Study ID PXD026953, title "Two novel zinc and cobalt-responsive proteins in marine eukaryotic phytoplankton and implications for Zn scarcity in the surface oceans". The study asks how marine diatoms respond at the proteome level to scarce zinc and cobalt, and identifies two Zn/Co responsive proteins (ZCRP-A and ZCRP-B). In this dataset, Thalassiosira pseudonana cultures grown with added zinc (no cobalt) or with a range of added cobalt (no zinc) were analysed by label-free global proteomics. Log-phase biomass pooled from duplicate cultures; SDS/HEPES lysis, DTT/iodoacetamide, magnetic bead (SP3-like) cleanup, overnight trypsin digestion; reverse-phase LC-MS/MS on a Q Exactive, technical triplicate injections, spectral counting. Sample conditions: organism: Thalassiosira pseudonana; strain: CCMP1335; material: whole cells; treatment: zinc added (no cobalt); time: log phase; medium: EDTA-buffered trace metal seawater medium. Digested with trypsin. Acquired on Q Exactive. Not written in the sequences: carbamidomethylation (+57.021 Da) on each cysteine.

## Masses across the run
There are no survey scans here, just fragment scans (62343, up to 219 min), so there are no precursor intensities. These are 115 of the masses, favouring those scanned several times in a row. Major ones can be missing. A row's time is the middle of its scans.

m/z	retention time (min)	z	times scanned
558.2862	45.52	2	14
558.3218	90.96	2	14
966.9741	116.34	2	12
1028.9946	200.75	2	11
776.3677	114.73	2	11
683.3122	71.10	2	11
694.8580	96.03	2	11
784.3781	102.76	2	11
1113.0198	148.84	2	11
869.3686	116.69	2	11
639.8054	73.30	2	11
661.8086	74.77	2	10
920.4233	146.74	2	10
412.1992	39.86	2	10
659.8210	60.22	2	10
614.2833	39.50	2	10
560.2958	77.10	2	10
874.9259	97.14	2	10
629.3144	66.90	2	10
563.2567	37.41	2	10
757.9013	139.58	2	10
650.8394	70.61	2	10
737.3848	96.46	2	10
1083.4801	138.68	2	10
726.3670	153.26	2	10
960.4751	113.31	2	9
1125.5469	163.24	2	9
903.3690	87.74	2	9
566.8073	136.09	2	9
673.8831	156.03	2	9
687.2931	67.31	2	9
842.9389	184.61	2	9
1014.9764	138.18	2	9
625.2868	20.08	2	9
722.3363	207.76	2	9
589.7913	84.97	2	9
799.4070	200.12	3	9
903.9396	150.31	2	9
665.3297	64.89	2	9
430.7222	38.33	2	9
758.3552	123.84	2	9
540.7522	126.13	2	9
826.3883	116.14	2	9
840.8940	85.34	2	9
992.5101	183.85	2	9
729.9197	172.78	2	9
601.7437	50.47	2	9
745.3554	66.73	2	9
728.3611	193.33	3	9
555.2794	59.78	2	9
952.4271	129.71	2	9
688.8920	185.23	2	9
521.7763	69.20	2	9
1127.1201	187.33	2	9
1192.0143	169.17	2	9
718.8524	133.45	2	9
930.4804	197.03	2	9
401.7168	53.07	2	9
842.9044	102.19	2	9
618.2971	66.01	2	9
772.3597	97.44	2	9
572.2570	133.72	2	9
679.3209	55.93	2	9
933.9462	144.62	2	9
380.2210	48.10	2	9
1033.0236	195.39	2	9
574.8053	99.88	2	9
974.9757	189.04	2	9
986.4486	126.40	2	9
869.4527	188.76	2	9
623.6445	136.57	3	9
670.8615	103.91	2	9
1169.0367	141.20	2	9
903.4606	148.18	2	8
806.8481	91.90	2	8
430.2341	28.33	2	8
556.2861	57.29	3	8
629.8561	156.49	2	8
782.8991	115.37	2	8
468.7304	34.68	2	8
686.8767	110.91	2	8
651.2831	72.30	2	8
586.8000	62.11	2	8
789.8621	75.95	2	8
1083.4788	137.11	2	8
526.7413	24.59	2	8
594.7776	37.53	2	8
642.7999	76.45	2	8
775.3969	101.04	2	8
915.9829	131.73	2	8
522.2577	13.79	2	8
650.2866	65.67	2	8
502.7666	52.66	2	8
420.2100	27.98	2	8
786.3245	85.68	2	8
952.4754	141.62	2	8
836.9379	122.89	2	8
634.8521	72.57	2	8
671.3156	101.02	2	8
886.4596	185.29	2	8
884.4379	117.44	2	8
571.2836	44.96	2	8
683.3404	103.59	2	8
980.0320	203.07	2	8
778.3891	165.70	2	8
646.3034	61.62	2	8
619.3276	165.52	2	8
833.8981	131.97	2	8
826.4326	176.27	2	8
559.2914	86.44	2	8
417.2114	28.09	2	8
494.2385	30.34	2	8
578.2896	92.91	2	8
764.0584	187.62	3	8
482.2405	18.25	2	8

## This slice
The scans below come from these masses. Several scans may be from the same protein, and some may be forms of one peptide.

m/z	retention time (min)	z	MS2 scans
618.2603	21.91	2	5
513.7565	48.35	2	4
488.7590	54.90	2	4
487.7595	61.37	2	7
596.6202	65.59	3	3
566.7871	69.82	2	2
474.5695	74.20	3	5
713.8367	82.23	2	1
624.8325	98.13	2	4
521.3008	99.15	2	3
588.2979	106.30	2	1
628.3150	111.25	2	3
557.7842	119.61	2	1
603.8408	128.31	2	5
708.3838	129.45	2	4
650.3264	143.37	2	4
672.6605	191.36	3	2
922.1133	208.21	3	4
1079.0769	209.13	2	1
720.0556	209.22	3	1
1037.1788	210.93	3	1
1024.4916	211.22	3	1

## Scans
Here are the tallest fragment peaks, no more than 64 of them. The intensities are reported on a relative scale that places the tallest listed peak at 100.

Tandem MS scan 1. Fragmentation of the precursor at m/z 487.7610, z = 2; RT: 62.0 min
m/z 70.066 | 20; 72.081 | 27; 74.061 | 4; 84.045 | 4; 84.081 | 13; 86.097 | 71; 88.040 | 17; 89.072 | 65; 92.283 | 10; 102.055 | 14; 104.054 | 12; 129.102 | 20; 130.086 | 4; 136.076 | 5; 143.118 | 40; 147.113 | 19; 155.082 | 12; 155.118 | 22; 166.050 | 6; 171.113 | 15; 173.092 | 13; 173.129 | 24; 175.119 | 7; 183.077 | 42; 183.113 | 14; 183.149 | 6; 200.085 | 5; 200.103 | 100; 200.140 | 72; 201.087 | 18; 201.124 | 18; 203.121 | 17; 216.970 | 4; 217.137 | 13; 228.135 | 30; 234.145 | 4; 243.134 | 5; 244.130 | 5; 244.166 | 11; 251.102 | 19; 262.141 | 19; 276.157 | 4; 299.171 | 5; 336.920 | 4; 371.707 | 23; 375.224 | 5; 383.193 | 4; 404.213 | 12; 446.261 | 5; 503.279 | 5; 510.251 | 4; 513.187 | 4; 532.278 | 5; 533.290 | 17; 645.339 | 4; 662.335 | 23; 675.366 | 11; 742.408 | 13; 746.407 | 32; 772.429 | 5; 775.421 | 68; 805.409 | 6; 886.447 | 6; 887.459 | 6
Peptide call: AQLESALDK
How sure: 99%
Labelled peaks:
* 147.11 = y1+
* 262.14 = y2+
* 375.22 = y3+
* 446.26 = y4+
* 533.29 = y5+
* 662.34 = y6+
* 775.42 = y7+
* 200.10 = b2+
* 129.10 = y1-H2O+
* 130.09 = y1-NH3+
* 244.13 = y2-H2O+
* 886.45 = y8-NH3+
* 183.08 = b2-NH3+
* 84.05 = imm(E-H2O)
* 84.08 = imm(K-NH3)
* 86.10 = imm(L/I)
* 88.04 = imm(D)
* 102.06 = imm(E)

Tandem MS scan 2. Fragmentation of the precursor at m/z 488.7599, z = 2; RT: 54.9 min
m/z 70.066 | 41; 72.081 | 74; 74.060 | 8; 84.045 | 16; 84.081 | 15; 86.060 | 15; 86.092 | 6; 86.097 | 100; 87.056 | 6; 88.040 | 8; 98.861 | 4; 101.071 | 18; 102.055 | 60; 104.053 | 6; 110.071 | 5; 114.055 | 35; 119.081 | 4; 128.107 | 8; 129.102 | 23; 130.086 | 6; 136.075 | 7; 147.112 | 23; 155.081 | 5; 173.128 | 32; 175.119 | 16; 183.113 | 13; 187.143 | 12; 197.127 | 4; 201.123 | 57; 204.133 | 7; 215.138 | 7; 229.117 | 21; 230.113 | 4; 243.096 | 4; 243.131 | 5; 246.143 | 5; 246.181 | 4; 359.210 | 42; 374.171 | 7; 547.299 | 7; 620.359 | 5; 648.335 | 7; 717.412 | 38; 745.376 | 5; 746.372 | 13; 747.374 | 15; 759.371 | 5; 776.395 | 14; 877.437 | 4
Peptide call: unknown

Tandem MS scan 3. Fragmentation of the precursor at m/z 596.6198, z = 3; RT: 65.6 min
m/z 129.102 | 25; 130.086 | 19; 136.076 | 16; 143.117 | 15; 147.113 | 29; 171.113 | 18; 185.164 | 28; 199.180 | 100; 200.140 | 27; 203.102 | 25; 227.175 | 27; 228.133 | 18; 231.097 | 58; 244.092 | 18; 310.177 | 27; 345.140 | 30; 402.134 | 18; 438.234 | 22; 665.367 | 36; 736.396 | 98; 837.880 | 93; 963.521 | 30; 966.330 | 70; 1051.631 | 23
Peptide call: IGQNGPHTSCGAGIGAYK
How sure: 90%
Labelled peaks:
* 147.11 = y1+
* 310.18 = y2+
* 438.23 = y4+
* 736.40 = y8+
* 837.88 = y17++
* 171.11 = b2+
* 129.10 = y1-H2O+
* 130.09 = y1-NH3+
* 143.12 = a2+
* 228.13 = internal GIG
* 136.08 = imm(Y)

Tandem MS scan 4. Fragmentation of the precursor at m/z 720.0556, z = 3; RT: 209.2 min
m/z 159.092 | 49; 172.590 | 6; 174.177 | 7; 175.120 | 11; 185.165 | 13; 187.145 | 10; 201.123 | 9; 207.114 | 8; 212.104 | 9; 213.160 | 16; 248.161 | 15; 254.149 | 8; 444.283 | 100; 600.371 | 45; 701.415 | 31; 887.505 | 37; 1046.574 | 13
Peptide call: VLEQDVTEVVSAWTGVPVTK via the M+1 peak
How sure: 90%
Labelled peaks:
* 248.16 = y2+
* 444.28 = y4+
* 600.37 = y6+
* 701.42 = y7+
* 887.51 = y8+
* 213.16 = b2+
* 185.17 = a2+
* 201.12 = internal VT
* 254.15 = internal GVP
* 159.09 = imm(W)

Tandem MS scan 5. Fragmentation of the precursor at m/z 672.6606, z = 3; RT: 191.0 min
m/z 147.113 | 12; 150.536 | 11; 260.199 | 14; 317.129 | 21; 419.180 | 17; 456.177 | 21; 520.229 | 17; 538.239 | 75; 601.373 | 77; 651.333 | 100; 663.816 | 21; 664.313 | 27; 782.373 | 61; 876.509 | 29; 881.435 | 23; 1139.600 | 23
Peptide call: GHGQGTPGGEDFFQPLMLK
How sure: 90%
Labelled peaks:
* 147.11 = y1+
* 260.20 = y2+
* 601.37 = y5+
* 876.51 = y7+
* 538.24 = b6+
* 419.18 = b5-H2O+
* 520.23 = b6-H2O+
* 456.18 = internal PGGED

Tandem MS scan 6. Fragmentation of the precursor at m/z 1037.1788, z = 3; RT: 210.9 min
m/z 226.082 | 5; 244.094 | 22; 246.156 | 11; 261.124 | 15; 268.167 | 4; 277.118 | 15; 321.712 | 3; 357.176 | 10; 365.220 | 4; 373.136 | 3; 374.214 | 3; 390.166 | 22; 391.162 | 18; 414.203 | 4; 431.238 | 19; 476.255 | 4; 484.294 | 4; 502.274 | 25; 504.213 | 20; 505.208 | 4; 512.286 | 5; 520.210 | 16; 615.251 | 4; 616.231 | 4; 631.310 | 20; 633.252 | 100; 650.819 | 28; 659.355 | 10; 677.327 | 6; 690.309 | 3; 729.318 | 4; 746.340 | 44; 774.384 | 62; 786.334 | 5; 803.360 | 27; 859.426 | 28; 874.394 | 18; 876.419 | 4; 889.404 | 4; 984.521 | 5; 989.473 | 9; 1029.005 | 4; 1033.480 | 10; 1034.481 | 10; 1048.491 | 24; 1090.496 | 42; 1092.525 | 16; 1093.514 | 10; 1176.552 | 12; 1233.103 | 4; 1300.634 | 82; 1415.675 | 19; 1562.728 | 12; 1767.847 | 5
Peptide call: unidentified

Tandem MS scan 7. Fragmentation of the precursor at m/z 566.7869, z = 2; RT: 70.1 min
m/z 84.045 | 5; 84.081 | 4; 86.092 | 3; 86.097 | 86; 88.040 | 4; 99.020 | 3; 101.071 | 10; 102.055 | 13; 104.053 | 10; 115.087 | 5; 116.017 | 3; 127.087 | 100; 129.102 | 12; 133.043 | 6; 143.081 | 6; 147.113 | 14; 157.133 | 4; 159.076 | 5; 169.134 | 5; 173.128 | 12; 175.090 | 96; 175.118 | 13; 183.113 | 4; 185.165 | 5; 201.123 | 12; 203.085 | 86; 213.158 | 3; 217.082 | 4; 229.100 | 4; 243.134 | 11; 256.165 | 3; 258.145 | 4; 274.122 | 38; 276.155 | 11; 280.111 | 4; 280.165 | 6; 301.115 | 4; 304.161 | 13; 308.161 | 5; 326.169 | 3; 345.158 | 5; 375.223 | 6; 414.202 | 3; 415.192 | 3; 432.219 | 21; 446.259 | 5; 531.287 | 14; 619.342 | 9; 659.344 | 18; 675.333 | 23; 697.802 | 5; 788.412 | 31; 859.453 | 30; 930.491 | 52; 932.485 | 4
Peptide call: AMAAINDAVEK
How sure: 99%
Labelled peaks:
* 147.11 = y1+
* 276.16 = y2+
* 375.22 = y3+
* 446.26 = y4+
* 675.33 = y6+
* 788.41 = y7+
* 859.45 = y8+
* 930.49 = y9+
* 203.09 = b2+
* 274.12 = b3+
* 345.16 = b4+
* 129.10 = y1-H2O+
* 258.15 = y2-H2O+
* 175.09 = a2+
* 115.09 = internal AA-CO
* 143.08 = internal AA
* 256.17 = internal AAI
* 301.12 = internal NDA
* 84.05 = imm(E-H2O)
* 84.08 = imm(K-NH3)
* 86.10 = imm(L/I)
* 88.04 = imm(D)
* 102.06 = imm(E)
* 104.05 = imm(M)

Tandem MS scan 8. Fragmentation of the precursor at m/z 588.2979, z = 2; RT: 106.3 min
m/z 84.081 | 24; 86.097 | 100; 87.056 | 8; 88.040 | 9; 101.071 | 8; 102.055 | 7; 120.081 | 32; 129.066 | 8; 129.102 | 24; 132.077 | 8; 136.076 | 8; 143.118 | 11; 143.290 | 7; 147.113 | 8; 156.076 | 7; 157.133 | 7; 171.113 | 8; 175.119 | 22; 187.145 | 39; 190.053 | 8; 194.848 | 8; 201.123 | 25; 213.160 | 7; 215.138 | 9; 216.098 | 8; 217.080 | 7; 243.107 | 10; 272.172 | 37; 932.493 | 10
Peptide call: unassigned

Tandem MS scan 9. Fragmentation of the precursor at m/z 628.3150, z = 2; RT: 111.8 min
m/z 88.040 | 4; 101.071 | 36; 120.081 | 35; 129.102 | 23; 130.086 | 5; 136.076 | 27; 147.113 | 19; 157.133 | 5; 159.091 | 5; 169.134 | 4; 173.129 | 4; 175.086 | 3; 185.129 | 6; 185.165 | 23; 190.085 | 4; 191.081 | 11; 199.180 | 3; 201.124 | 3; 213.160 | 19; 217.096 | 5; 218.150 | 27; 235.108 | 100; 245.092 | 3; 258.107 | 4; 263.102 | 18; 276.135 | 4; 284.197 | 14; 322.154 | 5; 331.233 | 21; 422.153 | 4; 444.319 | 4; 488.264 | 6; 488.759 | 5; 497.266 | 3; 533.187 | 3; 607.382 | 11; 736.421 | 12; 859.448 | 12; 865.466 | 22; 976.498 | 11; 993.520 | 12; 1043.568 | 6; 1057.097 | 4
Peptide call: DFQEEYIIAK
How sure: 99%
Labelled peaks:
* 147.11 = y1+
* 218.15 = y2+
* 331.23 = y3+
* 444.32 = y4+
* 607.38 = y5+
* 736.42 = y6+
* 865.47 = y7+
* 993.52 = y8+
* 497.27 = y8++
* 263.10 = b2+
* 129.10 = y1-H2O+
* 130.09 = y1-NH3+
* 201.12 = y2-NH3+
* 976.50 = y8-NH3+
* 488.26 = y8-H2O++
* 488.76 = y8-NH3++
* 245.09 = b2-H2O+
* 88.04 = a1+
* 235.11 = a2+
* 157.13 = internal IA-CO
* 185.13 = internal IA
* 258.11 = internal QE
* 276.14 = internal FQ
* 422.15 = internal EEY
* 101.07 = imm(Q)
* 120.08 = imm(F)
* 136.08 = imm(Y)

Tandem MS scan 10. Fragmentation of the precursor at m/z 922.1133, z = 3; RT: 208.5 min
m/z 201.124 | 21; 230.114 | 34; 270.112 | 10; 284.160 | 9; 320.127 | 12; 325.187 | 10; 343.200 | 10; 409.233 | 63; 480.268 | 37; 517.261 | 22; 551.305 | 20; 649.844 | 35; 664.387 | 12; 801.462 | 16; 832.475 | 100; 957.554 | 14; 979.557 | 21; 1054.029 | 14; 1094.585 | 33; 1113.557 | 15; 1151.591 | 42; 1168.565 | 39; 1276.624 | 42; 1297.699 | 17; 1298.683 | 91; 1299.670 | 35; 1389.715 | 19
Peptide call: SLTQSGESDLYGEVFGDFPALAAPHR
How sure: 90%
Labelled peaks:
* 409.23 = y3+
* 480.27 = y4+
* 551.31 = y5+
* 664.39 = y6+
* 832.48 = y8+
* 979.56 = y9+
* 1094.59 = y10+
* 1151.59 = y11+
* 1298.68 = y12+
* 649.84 = y12++
* 201.12 = b2+
* 517.26 = b5+
* 284.16 = b3-H2O+
* 230.11 = internal TQ
* 320.13 = internal FGD
* 325.19 = internal LTQ-H2O
* 343.20 = internal LTQ

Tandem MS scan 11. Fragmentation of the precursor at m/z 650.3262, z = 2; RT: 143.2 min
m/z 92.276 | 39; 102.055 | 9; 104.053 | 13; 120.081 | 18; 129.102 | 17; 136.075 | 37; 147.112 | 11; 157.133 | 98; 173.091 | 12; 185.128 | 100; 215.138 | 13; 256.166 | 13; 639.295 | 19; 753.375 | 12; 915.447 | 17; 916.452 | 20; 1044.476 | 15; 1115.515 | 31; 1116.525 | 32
Peptide call: ALAEYIFDTEK
How sure: 99%
Labelled peaks:
* 147.11 = y1+
* 639.30 = y5+
* 915.45 = y7+
* 1044.48 = y8+
* 1115.52 = y9+
* 185.13 = b2+
* 256.17 = b3+
* 129.10 = y1-H2O+
* 157.13 = a2+
* 102.06 = imm(E)
* 120.08 = imm(F)
* 136.08 = imm(Y)
* 1116.53 = y9+ isotope

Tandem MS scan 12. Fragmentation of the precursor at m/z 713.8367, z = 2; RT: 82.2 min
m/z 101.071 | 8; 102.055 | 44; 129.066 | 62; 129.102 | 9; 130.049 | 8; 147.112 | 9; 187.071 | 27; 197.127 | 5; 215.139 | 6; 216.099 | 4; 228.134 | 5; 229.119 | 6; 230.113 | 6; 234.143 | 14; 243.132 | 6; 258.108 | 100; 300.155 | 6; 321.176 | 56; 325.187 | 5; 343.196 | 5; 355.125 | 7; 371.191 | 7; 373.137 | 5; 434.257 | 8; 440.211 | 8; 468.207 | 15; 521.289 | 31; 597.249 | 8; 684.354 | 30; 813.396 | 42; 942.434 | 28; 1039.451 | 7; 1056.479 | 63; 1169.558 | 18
Peptide call: AGELNEEYSLSSK
How sure: 99%
Labelled peaks:
* 147.11 = y1+
* 234.14 = y2+
* 321.18 = y3+
* 434.26 = y4+
* 521.29 = y5+
* 684.35 = y6+
* 813.40 = y7+
* 942.43 = y8+
* 1056.48 = y9+
* 1169.56 = y10+
* 129.07 = b2+
* 258.11 = b3+
* 371.19 = b4+
* 129.10 = y1-H2O+
* 1039.45 = y9-NH3+
* 468.21 = b5-NH3+
* 597.25 = b6-NH3+
* 101.07 = a2+
* 230.11 = a3+
* 343.20 = a4+
* 187.07 = internal GE
* 215.14 = internal EL-CO
* 228.13 = internal LN
* 243.13 = internal EL
* 300.16 = internal GEL
* 355.13 = internal NEE-H2O
* 373.14 = internal NEE
* 102.06 = imm(E)

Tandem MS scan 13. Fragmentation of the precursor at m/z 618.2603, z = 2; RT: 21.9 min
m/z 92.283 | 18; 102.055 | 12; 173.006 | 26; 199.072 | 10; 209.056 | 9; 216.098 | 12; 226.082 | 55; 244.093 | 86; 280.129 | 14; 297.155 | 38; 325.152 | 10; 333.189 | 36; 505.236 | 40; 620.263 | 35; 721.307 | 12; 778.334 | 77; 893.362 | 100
Peptide call: NEVCNDKDLE
How sure: 55%
Labelled peaks:
* 893.36 = y7+
* 244.09 = b2+
* 226.08 = b2-H2O+
* 325.15 = b3-H2O+
* 216.10 = a2+
* 102.06 = imm(E)

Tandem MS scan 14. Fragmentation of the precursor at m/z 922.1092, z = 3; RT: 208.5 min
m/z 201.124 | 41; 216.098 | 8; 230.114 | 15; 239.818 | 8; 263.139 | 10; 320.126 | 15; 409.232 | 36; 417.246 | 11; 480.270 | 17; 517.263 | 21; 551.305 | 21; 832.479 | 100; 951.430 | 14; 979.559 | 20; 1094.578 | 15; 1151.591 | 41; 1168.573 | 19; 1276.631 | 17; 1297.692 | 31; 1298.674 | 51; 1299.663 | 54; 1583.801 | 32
Same precursor as scan 10 and at about the same time. Recurring here: that scan's y3+, y4+, y5+, y8+, y9+, y10+, y11+ and y12+.
Peptide call: SLTQSGESDLYGEVFGDFPALAAPHR
How sure: 90%
Labelled peaks:
* 409.23 = y3+
* 480.27 = y4+
* 551.31 = y5+
* 832.48 = y8+
* 979.56 = y9+
* 1094.58 = y10+
* 1151.59 = y11+
* 1298.67 = y12+
* 1583.80 = y15+
* 201.12 = b2+
* 517.26 = b5+
* 216.10 = internal QS
* 230.11 = internal TQ
* 320.13 = internal FGD

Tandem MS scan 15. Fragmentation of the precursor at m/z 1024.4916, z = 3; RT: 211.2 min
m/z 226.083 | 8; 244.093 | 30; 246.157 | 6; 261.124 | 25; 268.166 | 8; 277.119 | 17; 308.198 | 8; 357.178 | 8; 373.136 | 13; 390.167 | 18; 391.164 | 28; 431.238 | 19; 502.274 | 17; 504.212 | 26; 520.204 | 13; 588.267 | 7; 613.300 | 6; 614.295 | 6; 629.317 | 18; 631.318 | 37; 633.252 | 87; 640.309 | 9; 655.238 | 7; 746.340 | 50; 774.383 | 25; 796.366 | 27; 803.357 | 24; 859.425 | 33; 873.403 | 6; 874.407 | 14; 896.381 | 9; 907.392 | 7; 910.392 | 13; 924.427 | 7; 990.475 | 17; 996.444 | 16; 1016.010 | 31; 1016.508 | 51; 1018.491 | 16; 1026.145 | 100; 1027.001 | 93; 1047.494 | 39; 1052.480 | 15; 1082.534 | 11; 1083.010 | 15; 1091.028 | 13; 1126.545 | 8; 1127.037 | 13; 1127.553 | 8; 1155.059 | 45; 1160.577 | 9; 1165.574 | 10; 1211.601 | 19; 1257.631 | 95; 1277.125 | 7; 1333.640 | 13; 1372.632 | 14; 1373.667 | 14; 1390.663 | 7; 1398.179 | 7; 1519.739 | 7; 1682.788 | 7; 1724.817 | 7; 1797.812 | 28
Peptide call: LHQCLDEVGIPYLSADSGLFVWMDFR via the M+3 peak
How sure: 40%
Labelled peaks:
* 1257.63 = y10+
* 629.32 = y10++
* 1372.63 = y11+
* 896.38 = b7+
* 1052.48 = b9+
* 1165.57 = b10+

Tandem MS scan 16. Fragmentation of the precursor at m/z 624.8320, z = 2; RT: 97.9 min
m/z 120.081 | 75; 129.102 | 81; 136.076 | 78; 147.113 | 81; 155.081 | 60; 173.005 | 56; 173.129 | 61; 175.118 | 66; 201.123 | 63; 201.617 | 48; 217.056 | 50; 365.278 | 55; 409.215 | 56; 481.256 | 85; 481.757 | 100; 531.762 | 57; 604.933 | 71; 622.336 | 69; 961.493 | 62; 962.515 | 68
Peptide call: ISSPELNVAYR
How sure: 99%
Labelled peaks:
* 175.12 = y1+
* 409.22 = y3+
* 622.34 = y5+
* 961.49 = y8+
* 481.26 = y8++
* 201.12 = b2+
* 173.13 = a2+
* 136.08 = imm(Y)
* 481.76 = y8++ isotope

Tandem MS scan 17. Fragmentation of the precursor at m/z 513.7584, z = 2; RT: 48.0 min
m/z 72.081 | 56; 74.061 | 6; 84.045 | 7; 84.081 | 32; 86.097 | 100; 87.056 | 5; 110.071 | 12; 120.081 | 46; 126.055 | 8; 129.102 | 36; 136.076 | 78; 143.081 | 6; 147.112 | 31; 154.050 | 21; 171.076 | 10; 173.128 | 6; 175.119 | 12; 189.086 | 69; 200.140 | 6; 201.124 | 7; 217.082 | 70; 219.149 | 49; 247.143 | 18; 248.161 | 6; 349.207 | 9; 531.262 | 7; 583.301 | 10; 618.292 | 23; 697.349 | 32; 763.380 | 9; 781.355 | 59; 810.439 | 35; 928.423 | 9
Peptide call: SEINAYTTK
How sure: 99%
Labelled peaks:
* 147.11 = y1+
* 248.16 = y2+
* 349.21 = y3+
* 583.30 = y5+
* 697.35 = y6+
* 810.44 = y7+
* 217.08 = b2+
* 129.10 = y1-H2O+
* 189.09 = a2+
* 74.06 = imm(T)
* 84.05 = imm(E-H2O)
* 84.08 = imm(K-NH3)
* 86.10 = imm(L/I)
* 87.06 = imm(N)
* 136.08 = imm(Y)

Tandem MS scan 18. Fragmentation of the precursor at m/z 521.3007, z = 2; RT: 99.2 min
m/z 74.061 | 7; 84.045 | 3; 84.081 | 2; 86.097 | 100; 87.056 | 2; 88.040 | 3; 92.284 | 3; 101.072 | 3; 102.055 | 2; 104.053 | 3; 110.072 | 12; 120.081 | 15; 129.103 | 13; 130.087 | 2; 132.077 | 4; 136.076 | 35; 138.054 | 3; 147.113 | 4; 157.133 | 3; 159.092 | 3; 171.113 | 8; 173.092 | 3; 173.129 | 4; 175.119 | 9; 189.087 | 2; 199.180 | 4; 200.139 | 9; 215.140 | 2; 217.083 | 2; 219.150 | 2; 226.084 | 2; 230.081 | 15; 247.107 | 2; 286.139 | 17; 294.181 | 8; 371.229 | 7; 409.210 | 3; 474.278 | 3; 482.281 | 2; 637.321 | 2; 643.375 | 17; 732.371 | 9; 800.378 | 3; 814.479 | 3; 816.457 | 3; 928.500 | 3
Peptide call: LGDLPGLTQK
How sure: 95%
Labelled peaks:
* 147.11 = y1+
* 643.38 = y6+
* 928.50 = y9+
* 171.11 = b2+
* 286.14 = b3+
* 129.10 = y1-H2O+
* 130.09 = y1-NH3+
* 215.14 = internal LT
* 74.06 = imm(T)
* 84.05 = imm(Q-NH3)
* 84.08 = imm(K-NH3)
* 86.10 = imm(L/I)
* 88.04 = imm(D)
* 101.07 = imm(Q)

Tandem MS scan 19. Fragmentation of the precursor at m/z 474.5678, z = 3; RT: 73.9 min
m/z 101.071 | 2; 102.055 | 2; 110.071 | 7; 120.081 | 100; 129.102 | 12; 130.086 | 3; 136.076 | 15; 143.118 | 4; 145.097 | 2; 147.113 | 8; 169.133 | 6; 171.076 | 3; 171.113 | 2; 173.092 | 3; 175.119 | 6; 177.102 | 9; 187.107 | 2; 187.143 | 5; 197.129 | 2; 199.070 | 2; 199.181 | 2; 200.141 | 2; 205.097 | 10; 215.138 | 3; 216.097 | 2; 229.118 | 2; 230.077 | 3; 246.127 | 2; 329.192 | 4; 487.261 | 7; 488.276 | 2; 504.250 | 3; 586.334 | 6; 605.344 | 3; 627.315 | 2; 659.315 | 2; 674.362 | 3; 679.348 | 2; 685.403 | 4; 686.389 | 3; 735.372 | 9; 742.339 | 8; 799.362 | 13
Peptide call: NDCPHIVVGTPGR
How sure: 90%
Labelled peaks:
* 175.12 = y1+
* 329.19 = y3+
* 487.26 = y5+
* 586.33 = y6+
* 685.40 = y7+
* 230.08 = b2+
* 110.07 = imm(H)

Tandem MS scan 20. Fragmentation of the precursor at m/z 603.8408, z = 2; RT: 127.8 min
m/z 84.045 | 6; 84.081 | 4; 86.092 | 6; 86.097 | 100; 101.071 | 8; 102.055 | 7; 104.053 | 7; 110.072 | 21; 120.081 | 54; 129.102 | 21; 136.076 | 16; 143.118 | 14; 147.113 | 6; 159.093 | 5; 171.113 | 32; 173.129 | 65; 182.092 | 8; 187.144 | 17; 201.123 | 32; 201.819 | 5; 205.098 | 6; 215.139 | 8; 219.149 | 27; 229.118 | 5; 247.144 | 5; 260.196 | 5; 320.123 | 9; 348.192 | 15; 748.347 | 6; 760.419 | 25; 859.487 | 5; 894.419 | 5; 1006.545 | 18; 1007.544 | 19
Peptide call: TVFVGGGLTDLK
How sure: 90%
Labelled peaks:
* 147.11 = y1+
* 260.20 = y2+
* 760.42 = y8+
* 859.49 = y9+
* 201.12 = b2+
* 348.19 = b3+
* 129.10 = y1-H2O+
* 173.13 = a2+
* 143.12 = internal GL-CO
* 171.11 = internal GL
* 187.14 = internal LT-CO
* 215.14 = internal LT
* 219.15 = internal VF-CO
* 229.12 = internal DL
* 247.14 = internal VF
* 84.08 = imm(K-NH3)
* 86.10 = imm(L/I)
* 120.08 = imm(F)

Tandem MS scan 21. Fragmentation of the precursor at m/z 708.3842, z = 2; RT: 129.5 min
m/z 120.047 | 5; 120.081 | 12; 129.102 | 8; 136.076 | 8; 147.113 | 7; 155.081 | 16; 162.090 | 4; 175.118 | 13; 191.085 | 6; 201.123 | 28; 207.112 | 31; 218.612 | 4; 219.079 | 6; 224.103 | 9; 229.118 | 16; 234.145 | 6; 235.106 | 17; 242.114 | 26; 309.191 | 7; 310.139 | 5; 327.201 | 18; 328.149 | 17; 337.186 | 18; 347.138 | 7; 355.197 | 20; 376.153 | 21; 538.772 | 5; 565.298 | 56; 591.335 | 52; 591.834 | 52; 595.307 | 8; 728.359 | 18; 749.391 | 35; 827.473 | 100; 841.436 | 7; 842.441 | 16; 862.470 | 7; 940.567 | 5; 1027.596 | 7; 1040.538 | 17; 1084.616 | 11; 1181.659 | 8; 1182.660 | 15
Peptide call: SFPGSLPNSAVALR
How sure: 90%
Labelled peaks:
* 175.12 = y1+
* 827.47 = y8+
* 940.57 = y9+
* 1027.60 = y10+
* 1084.62 = y11+
* 1181.66 = y12+
* 591.34 = y12++
* 235.11 = b2+
* 207.11 = a2+
* 224.10 = internal PGS-H2O
* 242.11 = internal PGS
* 355.20 = internal PGSL
* 120.08 = imm(F)
* 591.83 = y12++ isotope
Apparently also in the isolation window: DLM(ox)AQLYPSFSK (2+, m/z 708.35): y1+ 147.11, b2+ 229.12, y2+ 234.15, b3+ 376.15, y5+ 565.30, y6+ 728.36, y9+ 1040.54

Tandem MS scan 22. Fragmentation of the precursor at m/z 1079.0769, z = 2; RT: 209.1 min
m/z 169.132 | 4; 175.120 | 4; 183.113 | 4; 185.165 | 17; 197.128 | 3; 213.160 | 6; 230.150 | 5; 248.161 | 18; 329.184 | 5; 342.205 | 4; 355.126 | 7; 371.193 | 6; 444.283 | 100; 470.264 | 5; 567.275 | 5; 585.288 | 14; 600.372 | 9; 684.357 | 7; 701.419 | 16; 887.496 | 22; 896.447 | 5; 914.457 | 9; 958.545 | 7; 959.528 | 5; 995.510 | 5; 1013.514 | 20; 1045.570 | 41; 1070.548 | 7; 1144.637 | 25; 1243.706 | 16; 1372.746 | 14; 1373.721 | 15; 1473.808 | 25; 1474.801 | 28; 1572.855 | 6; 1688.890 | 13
Peptide call: VLEQDVTEVVSAWTGVPVTK
How sure: 99%
Labelled peaks:
* 248.16 = y2+
* 444.28 = y4+
* 600.37 = y6+
* 701.42 = y7+
* 887.50 = y8+
* 958.55 = y9+
* 1045.57 = y10+
* 1144.64 = y11+
* 1243.71 = y12+
* 1372.75 = y13+
* 1473.81 = y14+
* 1572.86 = y15+
* 213.16 = b2+
* 342.21 = b3+
* 470.26 = b4+
* 585.29 = b5+
* 684.36 = b6+
* 1013.51 = b9+
* 230.15 = y2-H2O+
* 567.28 = b5-H2O+
* 995.51 = b9-H2O+
* 185.17 = a2+
* 169.13 = internal VP-CO
* 197.13 = internal VP
* 371.19 = internal LEQ
* 1474.80 = y14+ isotope

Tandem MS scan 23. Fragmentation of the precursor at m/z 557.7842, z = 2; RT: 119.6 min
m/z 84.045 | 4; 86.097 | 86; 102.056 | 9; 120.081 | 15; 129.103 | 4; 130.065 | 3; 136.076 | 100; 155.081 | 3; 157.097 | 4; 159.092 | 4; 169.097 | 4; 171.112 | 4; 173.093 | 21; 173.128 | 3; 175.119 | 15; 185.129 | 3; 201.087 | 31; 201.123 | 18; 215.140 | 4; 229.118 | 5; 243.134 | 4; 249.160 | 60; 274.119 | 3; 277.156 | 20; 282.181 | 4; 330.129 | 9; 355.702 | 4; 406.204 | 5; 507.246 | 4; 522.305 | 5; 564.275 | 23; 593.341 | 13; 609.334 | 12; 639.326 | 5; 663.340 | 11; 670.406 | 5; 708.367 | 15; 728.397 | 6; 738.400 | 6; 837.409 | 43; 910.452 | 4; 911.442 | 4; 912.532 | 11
Peptide call: YLEEKEFR via the M+1 peak
How sure: 85%
Labelled peaks:
* 175.12 = y1+
* 708.37 = y5+
* 837.41 = y6+
* 277.16 = b2+
* 406.20 = b3+
* 663.34 = b5+
* 249.16 = a2+
* 215.14 = internal LE-CO
* 243.13 = internal LE
* 84.05 = imm(E-H2O)
* 86.10 = imm(L/I)
* 102.06 = imm(E)
* 120.08 = imm(F)
* 136.08 = imm(Y)

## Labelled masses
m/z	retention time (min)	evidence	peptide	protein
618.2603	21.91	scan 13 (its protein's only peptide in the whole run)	NEVCNDKDLE (uncertain)	Uncharacterized protein (A0A7S3V571), if the peptide is right (rests on one peptide)
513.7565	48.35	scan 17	SEINAYTTK	Limiting CO2-inducible protein B/C beta carbonyic anhydrase domain-containing protein (B8BPY6)
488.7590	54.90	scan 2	unlabelled	-
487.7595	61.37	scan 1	AQLESALDK	Uncharacterized protein (B8LCK9)
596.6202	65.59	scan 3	IGQNGPHTSCGAGIGAYK	Limiting CO2-inducible protein B/C beta carbonyic anhydrase domain-containing protein (B8BPY6)
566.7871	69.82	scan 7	AMAAINDAVEK	Uncharacterized protein (B8LCK9)
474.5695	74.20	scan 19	NDCPHIVVGTPGR	RNA helicase (B8LBP2)
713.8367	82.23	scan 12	AGELNEEYSLSSK	Uncharacterized protein (B8LCK9)
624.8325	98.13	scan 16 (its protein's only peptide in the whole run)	ISSPELNVAYR	ChlH1 (rests on one peptide)
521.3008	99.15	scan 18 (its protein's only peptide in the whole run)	LGDLPGLTQK	rps4 (rests on one peptide)
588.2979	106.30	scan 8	unlabelled	-
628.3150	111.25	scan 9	DFQEEYIIAK	Limiting CO2-inducible protein B/C beta carbonyic anhydrase domain-containing protein (B8BPY6)
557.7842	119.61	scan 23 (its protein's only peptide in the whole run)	YLEEKEFR via the M+1 peak	ABC transporter domain-containing protein (A0AAD3CZY6) (rests on one peptide)
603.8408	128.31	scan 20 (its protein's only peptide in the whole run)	TVFVGGGLTDLK	Uncharacterized protein (B8BXJ7) (rests on one peptide)
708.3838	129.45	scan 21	SFPGSLPNSAVALR	Limiting CO2-inducible protein B/C beta carbonyic anhydrase domain-containing protein (B8BPY6)
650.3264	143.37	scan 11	ALAEYIFDTEK	clpC
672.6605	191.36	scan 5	GHGQGTPGGEDFFQPLMLK	Limiting CO2-inducible protein B/C beta carbonyic anhydrase domain-containing protein (B8BPY6)
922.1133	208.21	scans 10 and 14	SLTQSGESDLYGEVFGDFPALAAPHR	Limiting CO2-inducible protein B/C beta carbonyic anhydrase domain-containing protein (B8BPY6)
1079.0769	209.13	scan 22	VLEQDVTEVVSAWTGVPVTK	clpC
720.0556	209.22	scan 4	VLEQDVTEVVSAWTGVPVTK via the M+1 peak	clpC
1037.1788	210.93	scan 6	unlabelled	-
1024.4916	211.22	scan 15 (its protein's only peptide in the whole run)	LHQCLDEVGIPYLSADSGLFVWMDFR via the M+3 peak (only a guess)	Aminotransferase class I/classII large domain-containing protein (B5YM53), if the peptide is right (rests on one peptide)

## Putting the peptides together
- Scans 1, 7 and 12: 3 peptides of Uncharacterized protein (THAPSDRAFT_10417, B8LCK9, Thalassiosira pseudonana). These scans cover residues 127-135 and 192-215 of its 219 residues.
- Scans 3, 5, 9, 10, 14, 17 and 21: 6 peptides of Limiting CO2-inducible protein B/C beta carbonyic anhydrase domain-containing protein (THAPSDRAFT_1093, B8BPY6, Thalassiosira pseudonana). These scans cover residues 95-108, 206-223, 242-251, 286-294 and 315-359 of its 850 residues.
- Scans 4, 11 and 22: 2 peptides of ATP-binding subunit of Clp protease (clpC, A0T102, Thalassiosira pseudonana). These scans cover residues 488-507 and 574-584 of its 904 residues.